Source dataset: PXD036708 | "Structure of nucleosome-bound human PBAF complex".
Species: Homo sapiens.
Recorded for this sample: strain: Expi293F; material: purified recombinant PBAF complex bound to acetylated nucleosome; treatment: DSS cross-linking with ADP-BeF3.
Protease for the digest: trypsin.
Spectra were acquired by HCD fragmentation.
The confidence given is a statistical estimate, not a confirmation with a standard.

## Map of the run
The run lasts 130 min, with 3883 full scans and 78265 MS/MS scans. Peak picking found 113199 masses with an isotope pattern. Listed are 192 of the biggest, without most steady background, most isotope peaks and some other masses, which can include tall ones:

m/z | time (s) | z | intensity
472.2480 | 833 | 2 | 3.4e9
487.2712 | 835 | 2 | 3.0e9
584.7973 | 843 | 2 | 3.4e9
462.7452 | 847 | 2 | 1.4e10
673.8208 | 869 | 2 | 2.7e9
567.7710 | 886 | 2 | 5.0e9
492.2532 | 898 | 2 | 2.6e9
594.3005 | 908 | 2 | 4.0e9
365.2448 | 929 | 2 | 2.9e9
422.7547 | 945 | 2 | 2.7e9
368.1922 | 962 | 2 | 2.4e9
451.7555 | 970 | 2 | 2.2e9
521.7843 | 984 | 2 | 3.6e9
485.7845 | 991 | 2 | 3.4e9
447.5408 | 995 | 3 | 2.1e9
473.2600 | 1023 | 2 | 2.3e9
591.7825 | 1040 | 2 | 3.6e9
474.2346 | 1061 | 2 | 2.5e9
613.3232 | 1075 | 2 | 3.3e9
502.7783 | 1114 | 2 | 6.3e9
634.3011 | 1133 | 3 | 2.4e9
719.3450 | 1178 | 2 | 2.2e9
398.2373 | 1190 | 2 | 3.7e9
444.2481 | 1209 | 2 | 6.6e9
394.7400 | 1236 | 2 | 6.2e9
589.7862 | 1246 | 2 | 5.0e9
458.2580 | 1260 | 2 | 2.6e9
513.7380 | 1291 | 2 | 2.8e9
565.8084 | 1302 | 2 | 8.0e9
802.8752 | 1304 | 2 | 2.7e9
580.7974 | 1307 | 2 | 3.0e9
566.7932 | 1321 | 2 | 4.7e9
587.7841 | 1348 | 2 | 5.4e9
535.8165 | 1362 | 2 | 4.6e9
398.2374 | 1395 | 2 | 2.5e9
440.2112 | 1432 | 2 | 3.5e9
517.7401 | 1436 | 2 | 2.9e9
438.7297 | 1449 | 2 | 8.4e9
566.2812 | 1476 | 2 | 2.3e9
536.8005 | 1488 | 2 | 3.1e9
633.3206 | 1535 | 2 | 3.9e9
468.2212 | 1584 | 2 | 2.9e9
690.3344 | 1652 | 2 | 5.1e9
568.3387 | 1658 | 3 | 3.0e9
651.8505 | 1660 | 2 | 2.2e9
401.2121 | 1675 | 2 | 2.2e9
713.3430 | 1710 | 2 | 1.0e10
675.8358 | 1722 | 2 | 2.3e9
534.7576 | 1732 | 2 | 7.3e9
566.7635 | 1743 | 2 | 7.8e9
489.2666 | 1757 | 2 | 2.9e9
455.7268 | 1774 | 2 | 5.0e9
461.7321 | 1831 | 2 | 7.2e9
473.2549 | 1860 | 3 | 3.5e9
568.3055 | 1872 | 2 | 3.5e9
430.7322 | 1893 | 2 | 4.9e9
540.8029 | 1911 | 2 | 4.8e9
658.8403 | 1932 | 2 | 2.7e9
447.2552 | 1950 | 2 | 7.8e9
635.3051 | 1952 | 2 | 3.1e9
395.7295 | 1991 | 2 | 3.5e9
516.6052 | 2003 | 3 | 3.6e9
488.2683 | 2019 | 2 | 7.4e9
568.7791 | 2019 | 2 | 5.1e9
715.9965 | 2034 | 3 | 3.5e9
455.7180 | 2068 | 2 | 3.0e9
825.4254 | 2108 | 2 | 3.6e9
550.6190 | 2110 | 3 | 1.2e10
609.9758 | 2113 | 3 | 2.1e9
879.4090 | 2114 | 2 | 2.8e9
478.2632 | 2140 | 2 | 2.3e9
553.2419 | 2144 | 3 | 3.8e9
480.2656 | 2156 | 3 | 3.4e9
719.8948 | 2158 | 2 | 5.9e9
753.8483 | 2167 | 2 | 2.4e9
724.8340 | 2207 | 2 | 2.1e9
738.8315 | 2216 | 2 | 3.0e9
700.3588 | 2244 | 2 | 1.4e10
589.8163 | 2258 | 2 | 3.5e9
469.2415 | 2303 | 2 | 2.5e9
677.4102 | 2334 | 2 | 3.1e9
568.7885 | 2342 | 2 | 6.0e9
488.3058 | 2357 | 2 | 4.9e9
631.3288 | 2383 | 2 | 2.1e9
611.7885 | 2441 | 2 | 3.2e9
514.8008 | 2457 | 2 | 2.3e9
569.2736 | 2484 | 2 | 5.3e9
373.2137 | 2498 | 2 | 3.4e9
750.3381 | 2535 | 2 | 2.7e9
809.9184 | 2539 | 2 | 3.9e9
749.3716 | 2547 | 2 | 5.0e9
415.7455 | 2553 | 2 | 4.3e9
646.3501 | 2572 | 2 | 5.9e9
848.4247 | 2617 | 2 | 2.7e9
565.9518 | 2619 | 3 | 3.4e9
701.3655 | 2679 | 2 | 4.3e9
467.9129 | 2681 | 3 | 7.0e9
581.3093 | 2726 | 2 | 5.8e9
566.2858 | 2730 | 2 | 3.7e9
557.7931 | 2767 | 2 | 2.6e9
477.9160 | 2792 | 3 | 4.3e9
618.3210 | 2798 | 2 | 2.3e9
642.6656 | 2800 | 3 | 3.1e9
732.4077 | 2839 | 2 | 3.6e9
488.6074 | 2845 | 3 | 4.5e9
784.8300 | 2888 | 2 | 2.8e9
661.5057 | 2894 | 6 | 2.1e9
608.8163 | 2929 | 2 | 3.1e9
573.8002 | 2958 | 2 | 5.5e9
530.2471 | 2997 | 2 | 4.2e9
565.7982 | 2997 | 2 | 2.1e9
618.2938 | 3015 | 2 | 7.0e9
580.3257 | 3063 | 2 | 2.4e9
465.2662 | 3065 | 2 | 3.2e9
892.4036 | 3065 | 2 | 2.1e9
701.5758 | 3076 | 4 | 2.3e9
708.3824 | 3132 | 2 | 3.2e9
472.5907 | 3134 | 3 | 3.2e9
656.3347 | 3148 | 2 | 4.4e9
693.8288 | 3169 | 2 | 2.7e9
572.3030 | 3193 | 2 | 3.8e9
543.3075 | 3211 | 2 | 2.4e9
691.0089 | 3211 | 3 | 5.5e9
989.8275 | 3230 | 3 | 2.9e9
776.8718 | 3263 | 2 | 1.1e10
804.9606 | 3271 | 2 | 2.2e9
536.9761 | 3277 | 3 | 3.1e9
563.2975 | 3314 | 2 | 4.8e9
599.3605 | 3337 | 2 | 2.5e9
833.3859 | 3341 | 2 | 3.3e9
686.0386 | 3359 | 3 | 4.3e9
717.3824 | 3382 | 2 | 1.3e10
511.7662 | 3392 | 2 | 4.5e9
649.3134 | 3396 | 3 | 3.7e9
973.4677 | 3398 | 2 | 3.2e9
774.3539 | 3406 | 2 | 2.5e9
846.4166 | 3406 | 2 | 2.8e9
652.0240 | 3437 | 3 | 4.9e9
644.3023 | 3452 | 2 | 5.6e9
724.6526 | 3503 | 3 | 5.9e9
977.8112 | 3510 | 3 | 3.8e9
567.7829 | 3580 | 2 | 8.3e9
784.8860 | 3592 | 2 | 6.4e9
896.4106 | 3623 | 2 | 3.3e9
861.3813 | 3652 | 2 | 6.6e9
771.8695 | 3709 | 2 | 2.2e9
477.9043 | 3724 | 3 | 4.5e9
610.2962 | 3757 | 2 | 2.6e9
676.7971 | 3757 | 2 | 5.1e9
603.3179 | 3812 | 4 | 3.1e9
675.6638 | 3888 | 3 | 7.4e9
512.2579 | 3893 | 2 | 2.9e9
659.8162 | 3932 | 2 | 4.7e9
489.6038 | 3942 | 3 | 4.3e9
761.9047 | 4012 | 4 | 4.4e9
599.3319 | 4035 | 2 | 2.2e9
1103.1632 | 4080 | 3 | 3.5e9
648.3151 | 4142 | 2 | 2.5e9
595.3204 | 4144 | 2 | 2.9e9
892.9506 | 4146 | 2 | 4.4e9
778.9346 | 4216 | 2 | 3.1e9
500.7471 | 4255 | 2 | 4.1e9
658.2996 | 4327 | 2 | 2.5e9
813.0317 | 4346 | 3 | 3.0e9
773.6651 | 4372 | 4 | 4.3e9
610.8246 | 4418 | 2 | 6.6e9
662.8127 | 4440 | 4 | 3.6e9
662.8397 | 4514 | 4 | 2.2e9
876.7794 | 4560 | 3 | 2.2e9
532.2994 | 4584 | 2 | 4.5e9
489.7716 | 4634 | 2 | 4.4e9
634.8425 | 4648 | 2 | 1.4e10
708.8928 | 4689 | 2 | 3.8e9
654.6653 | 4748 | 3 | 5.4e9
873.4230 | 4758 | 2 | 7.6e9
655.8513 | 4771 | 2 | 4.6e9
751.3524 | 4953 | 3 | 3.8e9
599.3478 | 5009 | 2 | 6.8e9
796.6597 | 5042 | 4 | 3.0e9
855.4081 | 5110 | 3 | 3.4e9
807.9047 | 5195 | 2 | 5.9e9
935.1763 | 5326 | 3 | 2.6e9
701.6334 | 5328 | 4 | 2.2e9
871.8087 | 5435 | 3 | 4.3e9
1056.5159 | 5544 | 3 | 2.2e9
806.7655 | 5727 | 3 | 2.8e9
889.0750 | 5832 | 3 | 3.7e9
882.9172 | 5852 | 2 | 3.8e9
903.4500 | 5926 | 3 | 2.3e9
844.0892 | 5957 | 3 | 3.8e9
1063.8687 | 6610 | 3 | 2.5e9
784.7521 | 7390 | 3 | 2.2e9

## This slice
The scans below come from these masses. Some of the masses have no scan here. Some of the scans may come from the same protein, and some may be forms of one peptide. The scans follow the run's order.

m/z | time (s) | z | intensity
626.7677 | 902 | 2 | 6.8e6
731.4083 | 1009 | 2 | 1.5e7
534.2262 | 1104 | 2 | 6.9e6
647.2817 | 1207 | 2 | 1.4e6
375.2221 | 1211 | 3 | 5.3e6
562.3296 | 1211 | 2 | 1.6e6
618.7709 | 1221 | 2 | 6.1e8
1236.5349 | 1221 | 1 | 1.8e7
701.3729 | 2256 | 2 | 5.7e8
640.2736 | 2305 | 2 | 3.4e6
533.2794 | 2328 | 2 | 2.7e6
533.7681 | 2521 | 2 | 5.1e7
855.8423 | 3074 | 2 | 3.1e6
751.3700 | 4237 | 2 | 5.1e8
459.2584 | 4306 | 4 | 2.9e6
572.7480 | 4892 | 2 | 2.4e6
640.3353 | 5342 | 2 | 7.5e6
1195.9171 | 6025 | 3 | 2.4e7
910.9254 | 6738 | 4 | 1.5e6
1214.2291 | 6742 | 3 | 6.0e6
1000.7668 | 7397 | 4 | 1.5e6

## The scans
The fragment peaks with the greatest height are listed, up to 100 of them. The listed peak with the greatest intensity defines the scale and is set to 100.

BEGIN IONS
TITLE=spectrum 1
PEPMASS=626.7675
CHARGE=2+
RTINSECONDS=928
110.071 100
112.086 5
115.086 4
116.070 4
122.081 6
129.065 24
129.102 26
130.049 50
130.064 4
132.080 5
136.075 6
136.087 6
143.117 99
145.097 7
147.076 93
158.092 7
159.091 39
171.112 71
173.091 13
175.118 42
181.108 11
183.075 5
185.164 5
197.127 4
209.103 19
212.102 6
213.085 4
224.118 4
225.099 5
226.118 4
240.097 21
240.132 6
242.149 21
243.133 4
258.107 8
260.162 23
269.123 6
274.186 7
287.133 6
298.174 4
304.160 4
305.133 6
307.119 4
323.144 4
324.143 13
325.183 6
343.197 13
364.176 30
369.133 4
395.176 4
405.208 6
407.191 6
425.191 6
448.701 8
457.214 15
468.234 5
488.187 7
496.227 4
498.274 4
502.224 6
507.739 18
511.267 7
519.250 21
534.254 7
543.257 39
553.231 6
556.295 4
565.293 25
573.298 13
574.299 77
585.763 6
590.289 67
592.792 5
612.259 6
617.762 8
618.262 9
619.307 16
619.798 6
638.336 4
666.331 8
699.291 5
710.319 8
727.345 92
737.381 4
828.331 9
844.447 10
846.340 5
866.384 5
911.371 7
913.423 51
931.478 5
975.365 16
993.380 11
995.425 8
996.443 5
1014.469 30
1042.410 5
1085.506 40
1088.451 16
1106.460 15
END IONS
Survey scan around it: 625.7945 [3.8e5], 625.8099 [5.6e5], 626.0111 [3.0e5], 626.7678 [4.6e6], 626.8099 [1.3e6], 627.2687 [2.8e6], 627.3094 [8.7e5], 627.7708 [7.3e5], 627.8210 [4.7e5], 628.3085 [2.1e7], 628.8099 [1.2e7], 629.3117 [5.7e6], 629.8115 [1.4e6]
Interpretation: EQEKDSEM(ox)LQ [confident, 99%]
Assignments: y(1)-H2O = 129.065, y(1)-NH3 = 130.049, y(1) = 147.076, b(2)-H2O = 240.097, y(2)-H2O = 242.149, y(2)-NH3 = 243.133, b(2) = 258.107, y(2) = 260.162, y(3)-CH4SO = 343.197, b(3)-H2O = 369.133, y(3) = 407.191, y(7)-NH3^2+ = 425.191, b(8)-H2O^2+ = 488.187, b(5)-H2O = 612.259, prec-H2O^2+ = 617.762, prec-NH3^2+ = 618.262, b(6)-H2O = 699.291, b(7)-H2O = 828.331, b(7) = 846.340, y(7) = 866.384, b(8)-H2O = 975.365, b(8) = 993.380, y(8) = 995.425, b(9)-H2O = 1088.451, b(9) = 1106.460

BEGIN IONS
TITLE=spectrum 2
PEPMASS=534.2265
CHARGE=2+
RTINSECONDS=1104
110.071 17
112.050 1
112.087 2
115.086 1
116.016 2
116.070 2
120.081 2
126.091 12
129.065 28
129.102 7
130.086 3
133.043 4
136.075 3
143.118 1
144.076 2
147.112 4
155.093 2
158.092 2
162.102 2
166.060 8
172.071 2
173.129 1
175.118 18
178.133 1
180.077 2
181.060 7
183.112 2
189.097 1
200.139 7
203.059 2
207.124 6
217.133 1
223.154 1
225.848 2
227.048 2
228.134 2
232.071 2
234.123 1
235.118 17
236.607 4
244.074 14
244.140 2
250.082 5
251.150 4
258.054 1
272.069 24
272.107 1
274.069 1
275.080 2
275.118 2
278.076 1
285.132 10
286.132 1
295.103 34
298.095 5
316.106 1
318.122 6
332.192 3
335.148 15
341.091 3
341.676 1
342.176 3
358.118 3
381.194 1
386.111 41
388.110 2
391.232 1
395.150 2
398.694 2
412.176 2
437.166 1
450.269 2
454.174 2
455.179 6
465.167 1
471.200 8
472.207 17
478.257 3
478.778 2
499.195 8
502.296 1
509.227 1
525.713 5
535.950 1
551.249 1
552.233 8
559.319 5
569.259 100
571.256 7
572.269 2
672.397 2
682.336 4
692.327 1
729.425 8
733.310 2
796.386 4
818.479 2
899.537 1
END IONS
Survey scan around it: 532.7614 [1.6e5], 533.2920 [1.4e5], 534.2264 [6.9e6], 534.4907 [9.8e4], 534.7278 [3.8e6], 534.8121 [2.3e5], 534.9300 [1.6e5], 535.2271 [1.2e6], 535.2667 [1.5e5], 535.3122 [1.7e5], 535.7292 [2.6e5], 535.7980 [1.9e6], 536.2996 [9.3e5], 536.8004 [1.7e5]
Interpretation: (pyro)-QC(cam)NLPHC(cam)R [confident, 99%]
Assignments: immonium H = 110.071, immonium R-NH3 = 112.087, immonium C(cam) = 133.043, y(1)-NH3 = 158.092, y(1) = 175.118, internal NL-CO = 200.139, internal PH-CO = 207.124, internal NL = 228.134, internal PH = 235.118, a(2) = 244.074, b(2) = 272.069, internal C(cam)N = 275.080, y(4)^2+ = 285.132, internal HC(cam) = 298.095, y(2)-NH3 = 318.122, y(2) = 335.148, y(5)^2+ = 341.676, a(3) = 358.118, b(3) = 386.111, internal PHC(cam) = 395.150, y(6)^2+ = 398.694, y(3)-NH3 = 455.179, a(4) = 471.200, y(3) = 472.207, b(4) = 499.195, prec-NH3^2+ = 525.713, y(4)-H2O = 551.249, y(4)-NH3 = 552.233, y(4) = 569.259, y(5) = 682.336, b(6) = 733.310, y(6) = 796.386

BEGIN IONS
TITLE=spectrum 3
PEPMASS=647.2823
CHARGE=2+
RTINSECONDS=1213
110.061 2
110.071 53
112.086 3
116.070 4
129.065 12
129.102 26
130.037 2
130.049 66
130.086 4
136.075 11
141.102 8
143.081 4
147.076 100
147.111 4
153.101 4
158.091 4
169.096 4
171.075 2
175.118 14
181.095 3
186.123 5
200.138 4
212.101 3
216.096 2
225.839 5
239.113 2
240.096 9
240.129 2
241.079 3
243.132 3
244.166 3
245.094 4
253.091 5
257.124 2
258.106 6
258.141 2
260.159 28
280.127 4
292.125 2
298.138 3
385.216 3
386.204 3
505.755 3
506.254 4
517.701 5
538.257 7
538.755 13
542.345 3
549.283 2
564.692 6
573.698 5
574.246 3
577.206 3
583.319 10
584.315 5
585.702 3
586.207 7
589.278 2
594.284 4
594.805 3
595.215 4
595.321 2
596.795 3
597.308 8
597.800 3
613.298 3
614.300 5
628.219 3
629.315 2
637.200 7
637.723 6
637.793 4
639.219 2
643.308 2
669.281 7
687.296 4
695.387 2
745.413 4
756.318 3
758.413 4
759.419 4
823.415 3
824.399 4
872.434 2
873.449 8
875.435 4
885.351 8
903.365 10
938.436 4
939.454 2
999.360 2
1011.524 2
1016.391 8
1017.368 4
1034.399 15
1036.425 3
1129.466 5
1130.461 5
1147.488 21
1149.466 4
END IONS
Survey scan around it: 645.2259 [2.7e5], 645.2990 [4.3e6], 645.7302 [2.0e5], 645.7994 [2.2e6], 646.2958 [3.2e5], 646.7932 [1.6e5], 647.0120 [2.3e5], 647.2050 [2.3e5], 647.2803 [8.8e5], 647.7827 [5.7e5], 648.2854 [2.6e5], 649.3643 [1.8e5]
Interpretation: EQEK(cam)DSEMLQ [tentative, 45%] / EQE(cam)KDSEMLQ [doubtful, 15%] / EQEKD(cam)SEMLQ [doubtful, 10%]
Assignments for the first candidate: y(1)-H2O = 129.065, y(1)-NH3 = 130.049, y(1) = 147.076, b(2)-H2O = 240.096, b(2)-NH3 = 241.079, y(2)-NH3 = 243.132, b(2) = 258.106, y(2) = 260.159, b(8)^2+ = 517.701, b(9)^2+ = 574.246, b(5)-H2O = 669.281, b(5) = 687.296, b(6)-H2O = 756.318, b(7)-H2O = 885.351, b(7) = 903.365, b(8)-H2O = 1016.391, b(8)-NH3 = 1017.368, b(8) = 1034.399, b(9)-H2O = 1129.466, b(9)-NH3 = 1130.461, b(9) = 1147.488

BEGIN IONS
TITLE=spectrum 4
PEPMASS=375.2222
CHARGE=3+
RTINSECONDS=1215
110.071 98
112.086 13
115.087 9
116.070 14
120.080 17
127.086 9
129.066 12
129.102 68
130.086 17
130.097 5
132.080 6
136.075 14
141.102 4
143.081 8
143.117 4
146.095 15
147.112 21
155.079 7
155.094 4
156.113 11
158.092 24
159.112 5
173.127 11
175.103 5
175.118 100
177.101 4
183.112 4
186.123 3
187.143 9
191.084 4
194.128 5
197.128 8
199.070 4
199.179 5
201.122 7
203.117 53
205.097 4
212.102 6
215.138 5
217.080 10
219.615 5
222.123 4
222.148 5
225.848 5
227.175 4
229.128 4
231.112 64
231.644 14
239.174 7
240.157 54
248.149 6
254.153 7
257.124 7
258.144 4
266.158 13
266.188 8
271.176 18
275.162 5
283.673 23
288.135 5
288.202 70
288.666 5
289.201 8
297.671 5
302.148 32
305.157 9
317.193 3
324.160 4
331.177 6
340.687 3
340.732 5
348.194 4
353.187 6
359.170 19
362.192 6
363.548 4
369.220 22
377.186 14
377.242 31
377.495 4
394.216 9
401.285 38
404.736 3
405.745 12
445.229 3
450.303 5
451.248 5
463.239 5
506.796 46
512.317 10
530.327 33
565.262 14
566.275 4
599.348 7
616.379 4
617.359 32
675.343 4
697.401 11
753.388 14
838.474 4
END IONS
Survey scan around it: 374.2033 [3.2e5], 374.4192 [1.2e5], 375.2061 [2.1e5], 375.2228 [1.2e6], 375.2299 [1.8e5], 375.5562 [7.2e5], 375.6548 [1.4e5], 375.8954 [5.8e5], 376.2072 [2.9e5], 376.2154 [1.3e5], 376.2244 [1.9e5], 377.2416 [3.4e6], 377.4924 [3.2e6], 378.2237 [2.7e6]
Interpretation: HKQLSELLR [confident, 99%]
Assignments: immonium H = 110.071, immonium R-NH3 = 112.086, y(1)-NH3 = 158.092, y(1) = 175.118, b(2)-H2O = 248.149, b(4)^2+ = 254.153, b(2) = 266.158, y(2)-NH3 = 271.176, y(2) = 288.202, b(5)-H2O^2+ = 288.666, b(5)^2+ = 297.671, b(6)-H2O^2+ = 353.187, b(6)^2+ = 362.192, prec-H2O^3+ = 369.220, b(3) = 394.216, y(3) = 401.285, y(4)-H2O = 512.317, y(4) = 530.327, y(5)-H2O = 599.348, y(5) = 617.359

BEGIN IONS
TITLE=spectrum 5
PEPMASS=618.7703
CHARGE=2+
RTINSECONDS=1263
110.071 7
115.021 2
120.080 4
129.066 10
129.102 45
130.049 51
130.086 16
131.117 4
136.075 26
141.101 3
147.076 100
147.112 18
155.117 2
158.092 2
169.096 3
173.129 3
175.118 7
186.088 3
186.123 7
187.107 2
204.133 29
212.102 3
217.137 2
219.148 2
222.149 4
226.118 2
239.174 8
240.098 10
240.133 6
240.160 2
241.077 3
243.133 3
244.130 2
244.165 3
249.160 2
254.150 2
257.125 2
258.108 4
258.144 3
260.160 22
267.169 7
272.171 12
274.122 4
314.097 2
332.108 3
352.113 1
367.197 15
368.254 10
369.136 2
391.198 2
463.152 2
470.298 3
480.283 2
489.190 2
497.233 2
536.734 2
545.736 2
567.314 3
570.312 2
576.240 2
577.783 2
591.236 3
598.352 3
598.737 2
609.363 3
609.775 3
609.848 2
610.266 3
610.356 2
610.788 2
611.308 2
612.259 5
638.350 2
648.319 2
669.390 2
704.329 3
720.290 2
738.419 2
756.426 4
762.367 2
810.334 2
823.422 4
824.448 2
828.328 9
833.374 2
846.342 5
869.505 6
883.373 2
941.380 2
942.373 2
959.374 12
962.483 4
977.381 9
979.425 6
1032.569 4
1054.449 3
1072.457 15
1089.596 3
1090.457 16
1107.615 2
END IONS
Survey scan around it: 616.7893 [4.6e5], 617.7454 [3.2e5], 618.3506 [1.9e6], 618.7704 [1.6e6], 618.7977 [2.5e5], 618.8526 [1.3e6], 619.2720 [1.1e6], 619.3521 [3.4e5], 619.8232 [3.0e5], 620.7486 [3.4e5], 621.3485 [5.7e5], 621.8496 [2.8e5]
Compared with scan 1, this peptide measures about 15.99 Da lighter. Recurring here: that scan's b(2), b(7), y(1) and y(2). Moved by the same mass: that scan's b(8) to 977.381, b(9) to 1090.457, y(3) to 391.198, y(8) to 979.425.
Interpretation: EQEKDSEMLQ [fairly confident, 90%]
Assignments: y(1)-H2O = 129.066, y(1)-NH3 = 130.049, y(1) = 147.076, b(2)-H2O = 240.098, internal EK-H2O = 240.133, b(2)-NH3 = 241.077, y(2)-NH3 = 243.133, internal KD = 244.130, b(2) = 258.108, internal EK = 258.144, y(2) = 260.160, internal DSE-H2O = 314.097, internal DSE = 332.108, b(3)-H2O = 369.136, y(3) = 391.198, b(8)^2+ = 489.190, b(4)-H2O = 497.233, b(9)-H2O^2+ = 536.734, b(9)^2+ = 545.736, prec-H2O^2+ = 609.775, prec-NH3^2+ = 610.266, b(5)-H2O = 612.259, b(7)-H2O = 828.328, y(7)-NH3 = 833.374, b(7) = 846.342, b(8)-H2O = 959.374, b(8) = 977.381, y(8) = 979.425, b(9)-H2O = 1072.457, b(9) = 1090.457

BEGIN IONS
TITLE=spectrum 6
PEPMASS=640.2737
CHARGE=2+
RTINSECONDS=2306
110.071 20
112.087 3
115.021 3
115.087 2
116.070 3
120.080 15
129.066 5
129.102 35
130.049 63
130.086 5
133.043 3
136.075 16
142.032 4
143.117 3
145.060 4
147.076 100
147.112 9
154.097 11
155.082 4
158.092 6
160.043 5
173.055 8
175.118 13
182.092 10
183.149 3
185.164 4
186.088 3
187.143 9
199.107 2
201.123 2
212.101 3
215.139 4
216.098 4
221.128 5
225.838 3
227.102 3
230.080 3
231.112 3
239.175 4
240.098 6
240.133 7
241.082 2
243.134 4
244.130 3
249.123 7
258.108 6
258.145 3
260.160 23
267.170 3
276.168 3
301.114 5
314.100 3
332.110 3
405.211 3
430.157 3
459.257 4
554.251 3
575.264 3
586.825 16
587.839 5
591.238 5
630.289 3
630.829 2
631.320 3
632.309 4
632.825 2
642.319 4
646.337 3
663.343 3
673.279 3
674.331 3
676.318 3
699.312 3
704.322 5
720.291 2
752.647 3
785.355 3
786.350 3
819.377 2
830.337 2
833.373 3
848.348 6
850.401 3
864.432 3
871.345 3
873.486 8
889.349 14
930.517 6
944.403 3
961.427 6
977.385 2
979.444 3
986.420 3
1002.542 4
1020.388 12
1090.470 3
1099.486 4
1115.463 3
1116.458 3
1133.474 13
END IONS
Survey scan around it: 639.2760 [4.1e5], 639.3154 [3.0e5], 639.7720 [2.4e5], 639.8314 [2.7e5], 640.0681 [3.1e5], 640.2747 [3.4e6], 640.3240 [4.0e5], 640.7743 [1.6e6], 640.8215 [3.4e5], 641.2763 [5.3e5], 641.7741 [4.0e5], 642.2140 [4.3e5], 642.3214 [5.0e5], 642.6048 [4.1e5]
Compared with scan 5, the neutral mass is about 43.01 Da heavier. Recurring here: that scan's y(1), y(2) and y(8). Shifted by that mass: that scan's b(2) to 301.114, b(7) to 889.349, b(8) to 1020.388, b(9) to 1133.474.
Interpretation: (carb)-EQEKDSEMLQ [fairly confident, 90%]
Assignments: y(1)-H2O = 129.066, y(1)-NH3 = 130.049, a(1) = 145.060, y(1) = 147.076, b(1) = 173.055, internal QE-H2O = 240.098, internal EK-H2O = 240.133, y(2)-NH3 = 243.134, internal KD = 244.130, internal QE = 258.108, internal EK = 258.145, y(2) = 260.160, b(2) = 301.114, internal DSE-H2O = 314.100, internal DSE = 332.110, b(3) = 430.157, y(9)^2+ = 554.251, b(5) = 673.279, y(7)-NH3 = 833.373, y(7) = 850.401, b(7)-H2O = 871.345, b(7) = 889.349, y(8)-H2O = 961.427, y(8) = 979.444, b(8) = 1020.388, y(9)-NH3 = 1090.470, b(9)-H2O = 1115.463, b(9)-NH3 = 1116.458, b(9) = 1133.474

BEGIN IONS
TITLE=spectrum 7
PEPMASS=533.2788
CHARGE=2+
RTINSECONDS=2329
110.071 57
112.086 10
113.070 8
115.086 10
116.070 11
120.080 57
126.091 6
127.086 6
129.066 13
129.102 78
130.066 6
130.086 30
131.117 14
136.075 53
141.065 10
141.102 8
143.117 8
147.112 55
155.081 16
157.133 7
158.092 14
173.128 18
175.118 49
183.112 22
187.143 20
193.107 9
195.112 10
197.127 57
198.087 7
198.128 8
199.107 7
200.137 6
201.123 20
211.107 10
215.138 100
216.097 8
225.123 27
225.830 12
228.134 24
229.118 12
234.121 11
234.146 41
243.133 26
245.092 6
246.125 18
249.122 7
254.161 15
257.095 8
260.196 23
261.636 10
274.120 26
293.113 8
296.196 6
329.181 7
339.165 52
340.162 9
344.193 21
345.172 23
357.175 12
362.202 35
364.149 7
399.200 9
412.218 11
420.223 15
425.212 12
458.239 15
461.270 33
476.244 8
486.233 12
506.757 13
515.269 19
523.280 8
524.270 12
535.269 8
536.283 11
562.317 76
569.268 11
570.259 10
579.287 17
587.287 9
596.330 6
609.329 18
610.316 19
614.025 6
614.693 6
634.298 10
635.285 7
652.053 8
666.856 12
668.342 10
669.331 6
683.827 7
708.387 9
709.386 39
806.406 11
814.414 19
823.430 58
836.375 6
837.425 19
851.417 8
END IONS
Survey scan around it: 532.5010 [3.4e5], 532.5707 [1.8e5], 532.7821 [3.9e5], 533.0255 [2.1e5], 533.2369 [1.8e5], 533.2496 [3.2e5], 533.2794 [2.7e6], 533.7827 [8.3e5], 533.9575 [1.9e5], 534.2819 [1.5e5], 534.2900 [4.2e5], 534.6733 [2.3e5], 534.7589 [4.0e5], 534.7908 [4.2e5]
Interpretation: ELNFTVQSK [confident, 99%]
Assignments: immonium F = 120.080, y(1)-H2O = 129.102, y(1)-NH3 = 130.086, y(1) = 147.112, internal TV-CO = 173.128, internal TV-H2O = 183.112, internal QS-H2O = 198.087, internal LN-CO = 200.137, internal TV = 201.123, a(2) = 215.138, internal QS = 216.097, b(2)-H2O = 225.123, internal LN = 228.134, y(2) = 234.146, b(2) = 243.133, internal FT = 249.122, a(3) = 329.181, b(3)-H2O = 339.165, y(3)-H2O = 344.193, y(3)-NH3 = 345.172, b(3) = 357.175, y(3) = 362.202, y(7)^2+ = 412.218, y(4) = 461.270, b(4)-H2O = 486.233, prec-H2O^2+ = 524.270, y(5) = 562.317, y(6) = 709.386, y(7)-NH3 = 806.406, b(7)-H2O = 814.414, y(7) = 823.430

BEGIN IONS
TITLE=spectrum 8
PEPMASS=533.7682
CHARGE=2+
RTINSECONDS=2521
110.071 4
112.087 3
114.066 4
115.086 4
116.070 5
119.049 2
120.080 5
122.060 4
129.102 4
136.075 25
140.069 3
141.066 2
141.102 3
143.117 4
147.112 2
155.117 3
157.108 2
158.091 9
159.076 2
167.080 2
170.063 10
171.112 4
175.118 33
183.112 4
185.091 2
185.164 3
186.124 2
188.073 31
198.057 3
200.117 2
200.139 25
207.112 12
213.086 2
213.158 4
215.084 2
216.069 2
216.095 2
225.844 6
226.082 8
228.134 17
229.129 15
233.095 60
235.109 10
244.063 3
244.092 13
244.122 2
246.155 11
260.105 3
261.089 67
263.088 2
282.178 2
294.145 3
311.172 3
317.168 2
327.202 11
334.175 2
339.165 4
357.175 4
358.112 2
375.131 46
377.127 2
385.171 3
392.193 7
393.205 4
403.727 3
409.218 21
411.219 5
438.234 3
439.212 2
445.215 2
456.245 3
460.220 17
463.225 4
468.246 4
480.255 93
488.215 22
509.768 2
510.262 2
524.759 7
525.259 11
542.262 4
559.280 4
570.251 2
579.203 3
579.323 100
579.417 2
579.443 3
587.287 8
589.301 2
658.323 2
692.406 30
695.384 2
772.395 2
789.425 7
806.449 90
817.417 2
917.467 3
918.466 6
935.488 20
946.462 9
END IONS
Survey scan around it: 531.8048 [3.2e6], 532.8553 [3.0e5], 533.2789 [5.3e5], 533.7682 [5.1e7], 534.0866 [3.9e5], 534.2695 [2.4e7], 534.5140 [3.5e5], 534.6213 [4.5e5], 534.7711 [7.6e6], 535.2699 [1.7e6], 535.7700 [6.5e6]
Interpretation: MENLVAYAR [confident, 99%]
Assignments: immonium R-NH3 = 112.087, immonium Y = 136.075, internal VA-CO = 143.117, y(1)-H2O = 157.108, y(1)-NH3 = 158.091, internal VA = 171.112, y(1) = 175.118, internal LV-CO = 185.164, internal NL-CO = 200.139, internal LV = 213.158, internal EN-CO = 216.095, internal EN-H2O = 226.082, internal NL = 228.134, y(2)-NH3 = 229.129, a(2) = 233.095, internal EN = 244.092, y(2) = 246.155, b(2) = 261.089, internal NLV = 327.202, internal VAY = 334.175, internal ENL-H2O = 339.165, internal ENL = 357.175, b(3) = 375.131, y(3)-NH3 = 392.193, y(7)^2+ = 403.727, y(3) = 409.218, internal ENLV = 456.245, a(4) = 460.220, y(4)-NH3 = 463.225, y(8)^2+ = 468.246, y(4) = 480.255, b(4) = 488.215, prec-H2O^2+ = 524.759, prec-NH3^2+ = 525.259, b(5)-NH3 = 570.251, y(5) = 579.323, b(5) = 587.287, b(6) = 658.323, y(6) = 692.406, y(7)-NH3 = 789.425, y(7) = 806.449, y(8)-NH3 = 918.466, y(8) = 935.488

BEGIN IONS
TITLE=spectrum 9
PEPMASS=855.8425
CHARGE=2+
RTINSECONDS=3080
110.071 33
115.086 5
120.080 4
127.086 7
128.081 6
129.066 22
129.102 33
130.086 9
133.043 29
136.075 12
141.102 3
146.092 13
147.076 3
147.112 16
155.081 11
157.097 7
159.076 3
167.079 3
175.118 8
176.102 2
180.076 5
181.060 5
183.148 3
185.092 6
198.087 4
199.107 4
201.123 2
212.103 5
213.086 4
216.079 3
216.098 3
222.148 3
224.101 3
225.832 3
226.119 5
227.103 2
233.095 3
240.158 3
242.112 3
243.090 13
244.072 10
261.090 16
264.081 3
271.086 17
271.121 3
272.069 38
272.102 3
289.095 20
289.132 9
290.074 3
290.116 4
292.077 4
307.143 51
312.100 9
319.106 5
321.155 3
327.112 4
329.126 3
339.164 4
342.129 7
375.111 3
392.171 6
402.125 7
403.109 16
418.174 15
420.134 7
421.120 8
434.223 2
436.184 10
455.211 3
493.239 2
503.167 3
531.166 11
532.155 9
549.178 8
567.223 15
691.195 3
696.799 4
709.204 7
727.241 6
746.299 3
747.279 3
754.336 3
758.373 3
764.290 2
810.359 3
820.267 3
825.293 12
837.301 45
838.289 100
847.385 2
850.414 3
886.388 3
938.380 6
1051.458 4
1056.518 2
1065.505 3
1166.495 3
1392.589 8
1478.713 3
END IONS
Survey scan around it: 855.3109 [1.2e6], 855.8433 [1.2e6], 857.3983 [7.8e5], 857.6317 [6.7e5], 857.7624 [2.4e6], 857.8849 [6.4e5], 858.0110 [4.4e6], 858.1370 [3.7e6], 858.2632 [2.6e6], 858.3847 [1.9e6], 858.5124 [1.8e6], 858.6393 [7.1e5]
Interpretation: TGC(cam)PEDLISC(cam)ADC(cam)GR [fairly confident, 90%]
Assignments: immonium C(cam) = 133.043, b(2) = 159.076, y(1) = 175.118, b(3) = 319.106, y(3) = 392.171, y(12)^2+ = 696.799, y(7) = 825.293, b(8) = 886.388, y(8) = 938.380, y(9) = 1051.458, y(10) = 1166.495, y(12) = 1392.589

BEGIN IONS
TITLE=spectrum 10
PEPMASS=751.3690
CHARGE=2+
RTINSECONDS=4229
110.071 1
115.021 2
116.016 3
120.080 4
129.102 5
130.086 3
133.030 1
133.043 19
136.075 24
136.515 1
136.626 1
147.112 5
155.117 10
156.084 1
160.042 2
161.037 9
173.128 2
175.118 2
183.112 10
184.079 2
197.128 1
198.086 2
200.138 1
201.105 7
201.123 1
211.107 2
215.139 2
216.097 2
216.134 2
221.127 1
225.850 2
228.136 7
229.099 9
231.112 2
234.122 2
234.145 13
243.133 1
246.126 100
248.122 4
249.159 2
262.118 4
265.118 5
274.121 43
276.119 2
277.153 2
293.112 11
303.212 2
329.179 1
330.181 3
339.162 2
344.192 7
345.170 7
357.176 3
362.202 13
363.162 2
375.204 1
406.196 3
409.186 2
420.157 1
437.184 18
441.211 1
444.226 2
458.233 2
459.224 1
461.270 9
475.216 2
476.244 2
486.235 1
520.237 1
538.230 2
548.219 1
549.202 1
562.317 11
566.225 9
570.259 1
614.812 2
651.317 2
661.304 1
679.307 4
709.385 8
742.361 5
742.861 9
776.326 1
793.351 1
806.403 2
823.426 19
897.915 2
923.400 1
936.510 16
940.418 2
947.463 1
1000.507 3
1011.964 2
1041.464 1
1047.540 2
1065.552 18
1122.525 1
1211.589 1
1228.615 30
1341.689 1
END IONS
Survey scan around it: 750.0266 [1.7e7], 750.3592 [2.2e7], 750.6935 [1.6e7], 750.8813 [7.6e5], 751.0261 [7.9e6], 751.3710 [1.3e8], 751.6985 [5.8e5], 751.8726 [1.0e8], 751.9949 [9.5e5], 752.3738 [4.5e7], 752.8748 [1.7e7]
Compared with scan 7, the neutral mass is about 436.18 Da heavier. The peaks in common include that scan's y(1), y(2), y(3), y(4), y(5), y(6) and y(7). Moved by the same mass: scan 7's b(2) to 679.307 (b(5) here), b(3) to 793.351 (b(6) here).
Interpretation: C(cam)LYELNFTVQSK [confident, 99%]
Assignments: immonium F = 120.080, y(1)-H2O = 129.102, y(1)-NH3 = 130.086, a(1) = 133.043, immonium Y = 136.075, y(1) = 147.112, internal TV-CO = 173.128, internal TV-H2O = 183.112, internal QS-H2O = 198.086, internal TV = 201.123, internal EL-CO = 215.139, internal QS = 216.097, y(2)-H2O = 216.134, internal NF-CO = 234.122, y(2) = 234.145, internal EL = 243.133, a(2) = 246.126, internal LY-CO = 249.159, internal NF = 262.118, internal YE-CO = 265.118, b(2) = 274.121, internal LY = 277.153, internal YE = 293.112, internal TVQ = 329.179, internal ELN-H2O = 339.162, y(3)-H2O = 344.192, internal ELN = 357.176, y(3) = 362.202, internal NFT = 363.162, internal LNF = 375.204, internal LYE = 406.196, a(3) = 409.186, b(3) = 437.184, y(4) = 461.270, internal YELN = 520.237, a(4) = 538.230, b(4)-H2O = 548.219, y(5) = 562.317, b(4) = 566.225, y(10)^2+ = 614.812, a(5) = 651.317, b(5)-H2O = 661.304, b(5) = 679.307, y(6) = 709.385, prec-H2O^2+ = 742.361, prec-NH3^2+ = 742.861, b(6)-NH3 = 776.326, b(6) = 793.351, y(7)-NH3 = 806.403, y(7) = 823.426, b(7)-NH3 = 923.400, y(8) = 936.510, b(7) = 940.418, b(8) = 1041.464, y(9)-H2O = 1047.540, y(9) = 1065.552, b(9)-H2O = 1122.525, y(10)-NH3 = 1211.589, y(10) = 1228.615, y(11) = 1341.689

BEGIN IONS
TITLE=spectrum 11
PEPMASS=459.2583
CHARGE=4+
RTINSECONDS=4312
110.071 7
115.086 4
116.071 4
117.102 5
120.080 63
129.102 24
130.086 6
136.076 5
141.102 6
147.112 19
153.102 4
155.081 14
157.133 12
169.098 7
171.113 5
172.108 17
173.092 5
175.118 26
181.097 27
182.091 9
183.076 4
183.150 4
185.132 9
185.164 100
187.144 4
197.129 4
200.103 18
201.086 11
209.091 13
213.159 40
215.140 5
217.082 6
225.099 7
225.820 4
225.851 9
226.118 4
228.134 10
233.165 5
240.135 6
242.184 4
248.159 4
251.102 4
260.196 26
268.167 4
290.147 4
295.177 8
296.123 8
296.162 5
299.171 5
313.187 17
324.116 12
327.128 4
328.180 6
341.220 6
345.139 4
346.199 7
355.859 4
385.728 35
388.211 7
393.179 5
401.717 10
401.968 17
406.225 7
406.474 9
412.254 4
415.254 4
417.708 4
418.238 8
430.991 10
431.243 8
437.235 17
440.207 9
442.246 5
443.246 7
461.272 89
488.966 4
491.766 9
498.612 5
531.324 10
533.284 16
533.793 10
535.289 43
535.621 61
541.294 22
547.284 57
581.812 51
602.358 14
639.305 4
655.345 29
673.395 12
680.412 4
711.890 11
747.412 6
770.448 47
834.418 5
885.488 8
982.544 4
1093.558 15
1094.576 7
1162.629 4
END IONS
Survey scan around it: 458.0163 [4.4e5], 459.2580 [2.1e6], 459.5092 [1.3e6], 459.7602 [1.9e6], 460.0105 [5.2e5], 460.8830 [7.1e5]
Interpretation: LVQAIFPT(-h2o)PDPAALKDR [fairly confident, 90%]
Assignments: immonium F = 120.080, internal PA-CO = 141.102, internal PT(-h2o)-CO = 153.102, internal PA = 169.098, internal QA-CO = 172.108, y(1) = 175.118, internal PT(-h2o) = 181.097, a(2) = 185.164, internal QA = 200.103, b(2) = 213.159, internal VQ = 228.134, internal PAA = 240.135, internal LK = 242.184, y(2) = 290.147, internal T(-h2o)PD = 296.123, internal VQA = 299.171, internal QAI = 313.187, y(9)^3+ = 328.180, b(3) = 341.220, y(10)^3+ = 355.859, y(7)^2+ = 385.728, y(11)^3+ = 388.211, internal PT(-h2o)PD = 393.179, y(15)^4+ = 406.225, y(15)^4+ 13C = 406.474, b(4) = 412.254, y(3) = 418.238, y(16)^4+ = 430.991, y(16)^4+ 13C = 431.243, y(12)^3+ = 437.235, y(8)^2+ = 443.246, y(9)^2+ = 491.766, y(14)^3+ = 498.612, y(4) = 531.324, y(10)^2+ = 533.284, y(15)^3+ = 541.294, y(11)^2+ = 581.812, y(5) = 602.358, y(12)^2+ = 655.345, y(6) = 673.395, y(13)^2+ = 711.890, y(14)^2+ = 747.412, y(7) = 770.448, y(8) = 885.488, y(9) = 982.544, y(11) = 1162.629

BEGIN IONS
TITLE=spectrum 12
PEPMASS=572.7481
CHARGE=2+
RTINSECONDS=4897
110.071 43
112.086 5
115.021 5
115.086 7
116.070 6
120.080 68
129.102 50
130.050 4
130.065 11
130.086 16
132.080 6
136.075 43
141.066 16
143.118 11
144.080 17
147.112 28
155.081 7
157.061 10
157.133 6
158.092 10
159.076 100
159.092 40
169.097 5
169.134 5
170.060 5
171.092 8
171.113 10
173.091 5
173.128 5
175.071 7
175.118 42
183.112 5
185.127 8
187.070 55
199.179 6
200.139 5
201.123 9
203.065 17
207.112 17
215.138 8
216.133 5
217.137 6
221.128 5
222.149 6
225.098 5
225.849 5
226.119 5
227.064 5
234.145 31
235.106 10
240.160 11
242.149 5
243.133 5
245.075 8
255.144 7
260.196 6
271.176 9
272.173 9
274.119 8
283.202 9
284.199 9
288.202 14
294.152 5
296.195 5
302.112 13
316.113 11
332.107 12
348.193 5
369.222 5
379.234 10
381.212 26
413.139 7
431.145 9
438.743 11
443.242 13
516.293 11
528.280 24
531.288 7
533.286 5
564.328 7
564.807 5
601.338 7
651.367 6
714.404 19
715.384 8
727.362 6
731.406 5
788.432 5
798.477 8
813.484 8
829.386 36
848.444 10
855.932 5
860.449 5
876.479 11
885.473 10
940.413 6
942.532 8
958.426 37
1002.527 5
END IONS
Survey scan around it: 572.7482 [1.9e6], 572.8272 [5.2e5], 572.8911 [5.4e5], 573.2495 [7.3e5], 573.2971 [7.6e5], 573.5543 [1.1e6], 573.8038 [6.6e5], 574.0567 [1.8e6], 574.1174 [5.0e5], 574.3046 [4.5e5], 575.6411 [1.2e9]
Interpretation: DAEDWFFSK [confident, 99%]
Assignments: immonium F = 120.080, y(1)-H2O = 129.102, y(1)-NH3 = 130.086, y(1) = 147.112, a(2) = 159.076, immonium W = 159.092, b(2) = 187.070, y(2)-H2O = 216.133, y(2) = 234.145, b(3) = 316.113, y(3) = 381.212, y(4) = 528.280, y(6) = 829.386, y(7)-H2O = 940.413, y(7) = 958.426

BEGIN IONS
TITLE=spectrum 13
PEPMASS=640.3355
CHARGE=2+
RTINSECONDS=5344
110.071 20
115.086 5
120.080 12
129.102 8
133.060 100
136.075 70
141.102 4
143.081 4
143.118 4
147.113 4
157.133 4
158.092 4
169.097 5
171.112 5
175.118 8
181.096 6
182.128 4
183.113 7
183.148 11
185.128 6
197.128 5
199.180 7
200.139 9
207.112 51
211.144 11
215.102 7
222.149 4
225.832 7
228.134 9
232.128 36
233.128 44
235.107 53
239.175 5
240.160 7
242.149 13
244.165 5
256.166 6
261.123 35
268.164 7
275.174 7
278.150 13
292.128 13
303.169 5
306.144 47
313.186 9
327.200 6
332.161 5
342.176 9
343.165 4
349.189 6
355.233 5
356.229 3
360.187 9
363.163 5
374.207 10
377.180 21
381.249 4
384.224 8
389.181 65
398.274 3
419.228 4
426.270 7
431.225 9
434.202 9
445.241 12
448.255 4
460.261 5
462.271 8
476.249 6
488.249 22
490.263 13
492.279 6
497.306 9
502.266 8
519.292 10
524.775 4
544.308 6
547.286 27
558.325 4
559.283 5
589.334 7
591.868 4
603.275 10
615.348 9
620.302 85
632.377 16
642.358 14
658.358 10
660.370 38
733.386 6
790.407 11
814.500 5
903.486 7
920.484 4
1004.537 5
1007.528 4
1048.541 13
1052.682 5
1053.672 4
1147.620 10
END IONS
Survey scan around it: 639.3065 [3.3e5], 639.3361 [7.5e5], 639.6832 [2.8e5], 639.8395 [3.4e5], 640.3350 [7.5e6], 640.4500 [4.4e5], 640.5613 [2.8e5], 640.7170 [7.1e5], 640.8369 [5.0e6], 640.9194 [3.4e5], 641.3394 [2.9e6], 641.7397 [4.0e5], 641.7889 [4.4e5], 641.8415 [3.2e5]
Interpretation: AYAALGLPYQVN [confident, 99%]
Assignments: internal AA-CO = 115.086, y(1) = 133.060, immonium Y = 136.075, internal AA = 143.081, internal LG-CO = 143.118, internal AL-CO = 157.133, internal LG = 171.112, internal LP-CO = 183.148, internal AL = 185.128, internal QV-CO = 200.139, a(2) = 207.112, internal LP = 211.144, y(2)-NH3 = 215.102, internal QV = 228.134, y(2) = 232.128, internal PY-CO = 233.128, b(2) = 235.107, internal ALG = 242.149, internal AAL = 256.166, internal PY = 261.123, internal GLP = 268.164, a(3) = 278.150, internal YQ = 292.128, b(3) = 306.144, internal AALG = 313.186, y(3)-H2O = 342.176, a(4) = 349.189, internal ALGL = 355.233, y(3) = 360.187, internal LPY = 374.207, b(4) = 377.180, internal LGLP = 381.249, internal PYQ = 389.181, internal YAAL = 419.228, internal GLPY = 431.225, a(5) = 462.271, internal PYQV = 488.249, b(5) = 490.263, internal LPYQ = 502.266, a(6) = 519.292, b(6) = 547.286, y(5)-NH3 = 603.275, y(5) = 620.302, a(7) = 632.377, b(7)-H2O = 642.358, b(7) = 660.370, y(6) = 733.386, y(7) = 790.407, y(8) = 903.486, b(9) = 920.484, b(10) = 1048.541, b(11) = 1147.620

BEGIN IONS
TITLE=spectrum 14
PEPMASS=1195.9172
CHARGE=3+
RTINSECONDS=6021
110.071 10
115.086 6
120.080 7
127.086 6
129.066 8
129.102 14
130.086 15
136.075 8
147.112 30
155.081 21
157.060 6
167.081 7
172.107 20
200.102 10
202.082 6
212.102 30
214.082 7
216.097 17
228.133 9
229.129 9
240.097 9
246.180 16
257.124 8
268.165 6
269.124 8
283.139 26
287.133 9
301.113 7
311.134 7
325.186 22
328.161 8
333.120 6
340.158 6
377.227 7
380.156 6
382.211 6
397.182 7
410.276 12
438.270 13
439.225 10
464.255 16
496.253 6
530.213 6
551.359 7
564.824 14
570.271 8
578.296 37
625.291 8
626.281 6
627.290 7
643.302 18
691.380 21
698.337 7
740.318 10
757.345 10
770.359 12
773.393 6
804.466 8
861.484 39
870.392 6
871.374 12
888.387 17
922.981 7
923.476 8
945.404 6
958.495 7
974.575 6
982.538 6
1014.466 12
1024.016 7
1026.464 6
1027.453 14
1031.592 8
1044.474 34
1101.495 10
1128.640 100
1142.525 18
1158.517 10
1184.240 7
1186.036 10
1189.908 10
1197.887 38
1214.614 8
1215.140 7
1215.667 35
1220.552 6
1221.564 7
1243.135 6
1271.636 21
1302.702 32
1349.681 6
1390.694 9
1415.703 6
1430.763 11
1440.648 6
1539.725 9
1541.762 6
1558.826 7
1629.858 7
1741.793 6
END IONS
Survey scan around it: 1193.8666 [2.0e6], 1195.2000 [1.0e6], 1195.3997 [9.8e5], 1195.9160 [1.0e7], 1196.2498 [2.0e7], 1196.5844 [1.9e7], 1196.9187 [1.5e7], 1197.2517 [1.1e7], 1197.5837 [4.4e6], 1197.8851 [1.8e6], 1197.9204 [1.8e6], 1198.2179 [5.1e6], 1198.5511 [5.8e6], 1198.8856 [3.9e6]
Interpretation: SGSSPNLNMGVGGPGQVMASQAQQSSPGLGLINSMVK [confident, 99%]
Assignments: internal GP-CO = 127.086, y(1)-H2O = 129.102, y(1)-NH3 = 130.086, y(1) = 147.112, internal GP = 155.081, internal QA-CO = 172.107, internal QA = 200.102, internal NS = 202.082, internal PN = 212.102, b(3)-H2O = 214.082, internal SQ = 216.097, internal NL = 228.133, internal QQ-CO = 229.129, y(2) = 246.180, internal QQ = 257.124, internal PGL = 268.165, internal GGPG = 269.124, internal PGQ = 283.139, internal ASQ = 287.133, b(4)-H2O = 301.113, internal PNL = 325.186, internal QAQ = 328.161, internal NSM = 333.120, internal GPGQ = 340.158, internal PGLGL = 438.270, y(4) = 464.255, b(6) = 530.213, y(11)^2+ = 564.824, internal PNLNM = 570.271, y(5) = 578.296, b(7)-H2O = 625.291, b(7)-NH3 = 626.281, internal PNLNMG = 627.290, b(7) = 643.302, y(6) = 691.380, b(8)-NH3 = 740.318, b(8) = 757.345, y(7) = 804.466, y(8) = 861.484, b(9) = 888.387, y(18)^2+ = 922.981, y(18)^2+ 13C = 923.476, b(10) = 945.404, y(19)^2+ = 958.495, y(9) = 974.575, y(20)^2+ = 1024.016, b(11)-H2O = 1026.464, b(11)-NH3 = 1027.453, y(10) = 1031.592, b(11) = 1044.474, b(12) = 1101.495, y(11) = 1128.640, b(13) = 1158.517, prec-H2O^3+ = 1189.908, y(24)^2+ = 1214.614, y(12) = 1215.667, y(25)^2+ = 1243.135, y(26)^2+ = 1271.636, y(13) = 1302.702, y(28)^2+ = 1349.681, y(14) = 1430.763, b(16) = 1440.648, b(17) = 1539.725, y(15) = 1558.826, y(16) = 1629.858, b(19) = 1741.793

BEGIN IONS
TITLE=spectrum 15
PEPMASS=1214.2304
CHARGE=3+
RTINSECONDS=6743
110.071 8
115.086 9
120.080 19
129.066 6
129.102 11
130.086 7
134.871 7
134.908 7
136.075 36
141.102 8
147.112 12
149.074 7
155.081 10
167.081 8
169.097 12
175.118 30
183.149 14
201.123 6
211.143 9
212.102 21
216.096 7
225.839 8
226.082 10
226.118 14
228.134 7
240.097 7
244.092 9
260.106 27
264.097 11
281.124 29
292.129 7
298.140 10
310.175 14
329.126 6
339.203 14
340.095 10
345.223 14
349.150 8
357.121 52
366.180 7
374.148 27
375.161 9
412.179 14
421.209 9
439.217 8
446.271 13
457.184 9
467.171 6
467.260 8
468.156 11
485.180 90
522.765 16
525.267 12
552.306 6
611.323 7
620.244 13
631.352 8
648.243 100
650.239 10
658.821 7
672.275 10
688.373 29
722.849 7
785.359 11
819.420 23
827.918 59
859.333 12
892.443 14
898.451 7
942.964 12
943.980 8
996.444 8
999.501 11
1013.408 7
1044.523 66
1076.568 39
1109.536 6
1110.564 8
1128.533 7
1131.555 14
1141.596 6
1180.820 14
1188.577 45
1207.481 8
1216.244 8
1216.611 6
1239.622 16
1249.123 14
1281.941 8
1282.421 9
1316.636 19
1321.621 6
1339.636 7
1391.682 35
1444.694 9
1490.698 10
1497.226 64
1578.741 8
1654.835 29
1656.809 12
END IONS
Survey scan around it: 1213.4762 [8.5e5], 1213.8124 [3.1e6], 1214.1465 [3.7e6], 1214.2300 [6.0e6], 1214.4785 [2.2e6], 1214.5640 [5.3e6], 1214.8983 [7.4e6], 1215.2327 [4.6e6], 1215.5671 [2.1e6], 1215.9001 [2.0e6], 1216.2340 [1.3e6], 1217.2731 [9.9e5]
Interpretation: (pyro)-QNMQYPNPGMGSAGNLLTEPLQQGSPQMGGQTGLR [confident, 99%]
Assignments: internal AG = 129.066, immonium Y = 136.075, internal PG = 155.081, y(1) = 175.118, internal PL-CO = 183.149, internal PL = 211.143, internal PN = 212.102, internal GSA = 216.096, b(2) = 226.082, internal PQ = 226.118, internal NL = 228.134, internal MQ = 260.106, internal QY = 292.129, a(3) = 329.126, internal PLQ = 339.203, b(3)-NH3 = 340.095, y(3) = 345.223, b(3) = 357.121, internal NMQ = 374.148, y(4) = 446.271, a(4) = 457.184, b(4)-H2O = 467.171, internal PLQQ = 467.260, b(4)-NH3 = 468.156, b(4) = 485.180, y(10)^2+ = 522.765, a(5) = 620.244, y(6) = 631.352, b(5) = 648.243, y(13)^2+ = 658.821, y(7) = 688.373, y(14)^2+ = 722.849, y(8) = 819.420, y(16)^2+ = 827.918, b(7) = 859.333, y(17)^2+ = 892.443, y(18)^2+ = 942.964, y(19)^2+ = 999.501, b(9) = 1013.408, y(10) = 1044.523, y(11) = 1131.555, y(12) = 1188.577, y(25)^2+ = 1249.123, y(13) = 1316.636, y(28)^2+ = 1391.682, y(14) = 1444.694, y(30)^2+ = 1497.226, y(16) = 1654.835

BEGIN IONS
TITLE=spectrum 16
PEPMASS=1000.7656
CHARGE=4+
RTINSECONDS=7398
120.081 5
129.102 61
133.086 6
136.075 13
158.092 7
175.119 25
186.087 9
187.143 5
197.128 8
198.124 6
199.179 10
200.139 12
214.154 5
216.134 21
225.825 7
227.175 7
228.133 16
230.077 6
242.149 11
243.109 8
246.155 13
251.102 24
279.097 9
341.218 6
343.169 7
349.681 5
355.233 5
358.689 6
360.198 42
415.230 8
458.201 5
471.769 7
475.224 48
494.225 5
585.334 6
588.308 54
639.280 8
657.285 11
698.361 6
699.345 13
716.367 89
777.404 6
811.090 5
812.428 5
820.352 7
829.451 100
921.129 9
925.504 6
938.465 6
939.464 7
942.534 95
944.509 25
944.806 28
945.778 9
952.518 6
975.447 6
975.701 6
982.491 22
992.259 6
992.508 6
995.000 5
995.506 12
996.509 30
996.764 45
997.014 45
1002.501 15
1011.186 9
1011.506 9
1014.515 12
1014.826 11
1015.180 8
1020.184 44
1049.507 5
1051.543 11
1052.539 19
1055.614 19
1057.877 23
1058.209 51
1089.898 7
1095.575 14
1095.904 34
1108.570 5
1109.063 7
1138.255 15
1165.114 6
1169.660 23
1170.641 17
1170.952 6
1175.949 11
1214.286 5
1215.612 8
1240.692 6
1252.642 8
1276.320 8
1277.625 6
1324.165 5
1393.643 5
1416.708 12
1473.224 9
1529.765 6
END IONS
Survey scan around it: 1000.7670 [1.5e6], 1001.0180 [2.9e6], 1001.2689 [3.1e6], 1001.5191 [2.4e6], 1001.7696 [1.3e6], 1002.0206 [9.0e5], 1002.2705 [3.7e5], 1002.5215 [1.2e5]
Interpretation: DYSQYYRTIEELQNKILTATVDNANILLQIDNAR isolated at M+1 [leaning, 70%] / DYSQYYRTIEELQN(deam)KILTATVDNANILLQIDNAR [doubtful, 5%] / DYSQYYRTIEELQNKILTATVDN(deam)ANILLQIDNAR [doubtful, 5%]
Assignments for the first candidate: immonium Y = 136.075, y(1)-NH3 = 158.092, y(1) = 175.119, internal NA = 186.087, internal IL-CO = 199.179, internal NI-CO = 200.139, internal LQ-CO = 214.154, internal IL = 227.175, internal NI = 228.133, internal DN = 230.077, internal LQ = 242.149, internal QN = 243.109, y(2) = 246.155, a(2) = 251.102, b(2) = 279.097, internal NIL = 341.218, y(3)-NH3 = 343.169, y(6)-H2O^2+ = 349.681, internal LLQ = 355.233, y(6)^2+ = 358.689, y(3) = 360.198, y(7)^2+ = 415.230, y(4)-NH3 = 458.201, y(8)^2+ = 471.769, y(4) = 475.224, y(10)^2+ = 585.334, y(5) = 588.308, y(6)-H2O = 698.361, y(6)-NH3 = 699.345, y(6) = 716.367, y(7)-NH3 = 812.428, y(7) = 829.451, y(8)-NH3 = 925.504, y(8) = 942.534, y(9) = 1055.614, y(10) = 1169.660, y(11) = 1240.692

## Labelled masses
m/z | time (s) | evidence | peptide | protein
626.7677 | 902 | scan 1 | EQEKDSEM(ox)LQ | ARID2
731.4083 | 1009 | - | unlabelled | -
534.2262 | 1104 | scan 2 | (pyro)-QC(cam)NLPHC(cam)R | EP300
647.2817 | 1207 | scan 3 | EQEK(cam)DSEMLQ (only a guess) | ARID2, if the peptide is right
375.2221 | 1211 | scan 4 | HKQLSELLR | EP300 (or a close relative)
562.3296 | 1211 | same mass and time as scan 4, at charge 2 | HKQLSELLR | EP300 (or a close relative)
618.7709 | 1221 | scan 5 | EQEKDSEMLQ | ARID2
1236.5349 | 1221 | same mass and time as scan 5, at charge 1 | EQEKDSEMLQ | ARID2
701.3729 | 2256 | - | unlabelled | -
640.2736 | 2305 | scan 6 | (carb)-EQEKDSEMLQ | ARID2
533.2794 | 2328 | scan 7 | ELNFTVQSK | ARID2
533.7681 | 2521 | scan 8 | MENLVAYAR | EP300
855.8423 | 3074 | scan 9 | TGC(cam)PEDLISC(cam)ADC(cam)GR | DPF1
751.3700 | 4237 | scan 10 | C(cam)LYELNFTVQSK | ARID2
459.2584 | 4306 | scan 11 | LVQAIFPT(-h2o)PDPAALKDR | EP300 (or a close relative)
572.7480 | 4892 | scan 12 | DAEDWFFSK | KRT17 (or a close relative), a contaminant
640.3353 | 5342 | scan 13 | AYAALGLPYQVN | EP300
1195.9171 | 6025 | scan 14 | SGSSPNLNMGVGGPGQVMASQAQQSSPGLGLINSMVK | EP300
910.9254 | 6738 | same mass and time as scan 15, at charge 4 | (pyro)-QNMQYPNPGMGSAGNLLTEPLQQGSPQMGGQTGLR | EP300
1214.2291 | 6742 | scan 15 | (pyro)-QNMQYPNPGMGSAGNLLTEPLQQGSPQMGGQTGLR | EP300
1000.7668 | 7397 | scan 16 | DYSQYYRTIEELQNKILTATVDNANILLQIDNAR isolated at M+1 (modification uncertain) | KRT17 (or a close relative), a contaminant

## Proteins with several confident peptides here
- Scans 1, 5, 6, 7 and 10: 3 peptides of AT-rich interactive domain-containing protein 2 (ARID2, Q68CP9). These scans cover residues 1814-1835 of its 1835 residues. Scan 3 may belong here too.
- Scans 2, 4, 8, 11, 13, 14 and 15: 7 peptides of Histone acetyltransferase p300 (EP300, Q09472). These scans cover residues 78-123, 203-237, 363-370, 467-478, 587-603 and 605-613 of its 2414 residues. 2 of the peptides could also come from a close relative.
- Scans 12 and 16: 2 peptides of Keratin, type I cytoskeletal 17 (KRT17, Q04695), a common contaminant. These scans cover residues 130-163 and 270-278 of its 432 residues.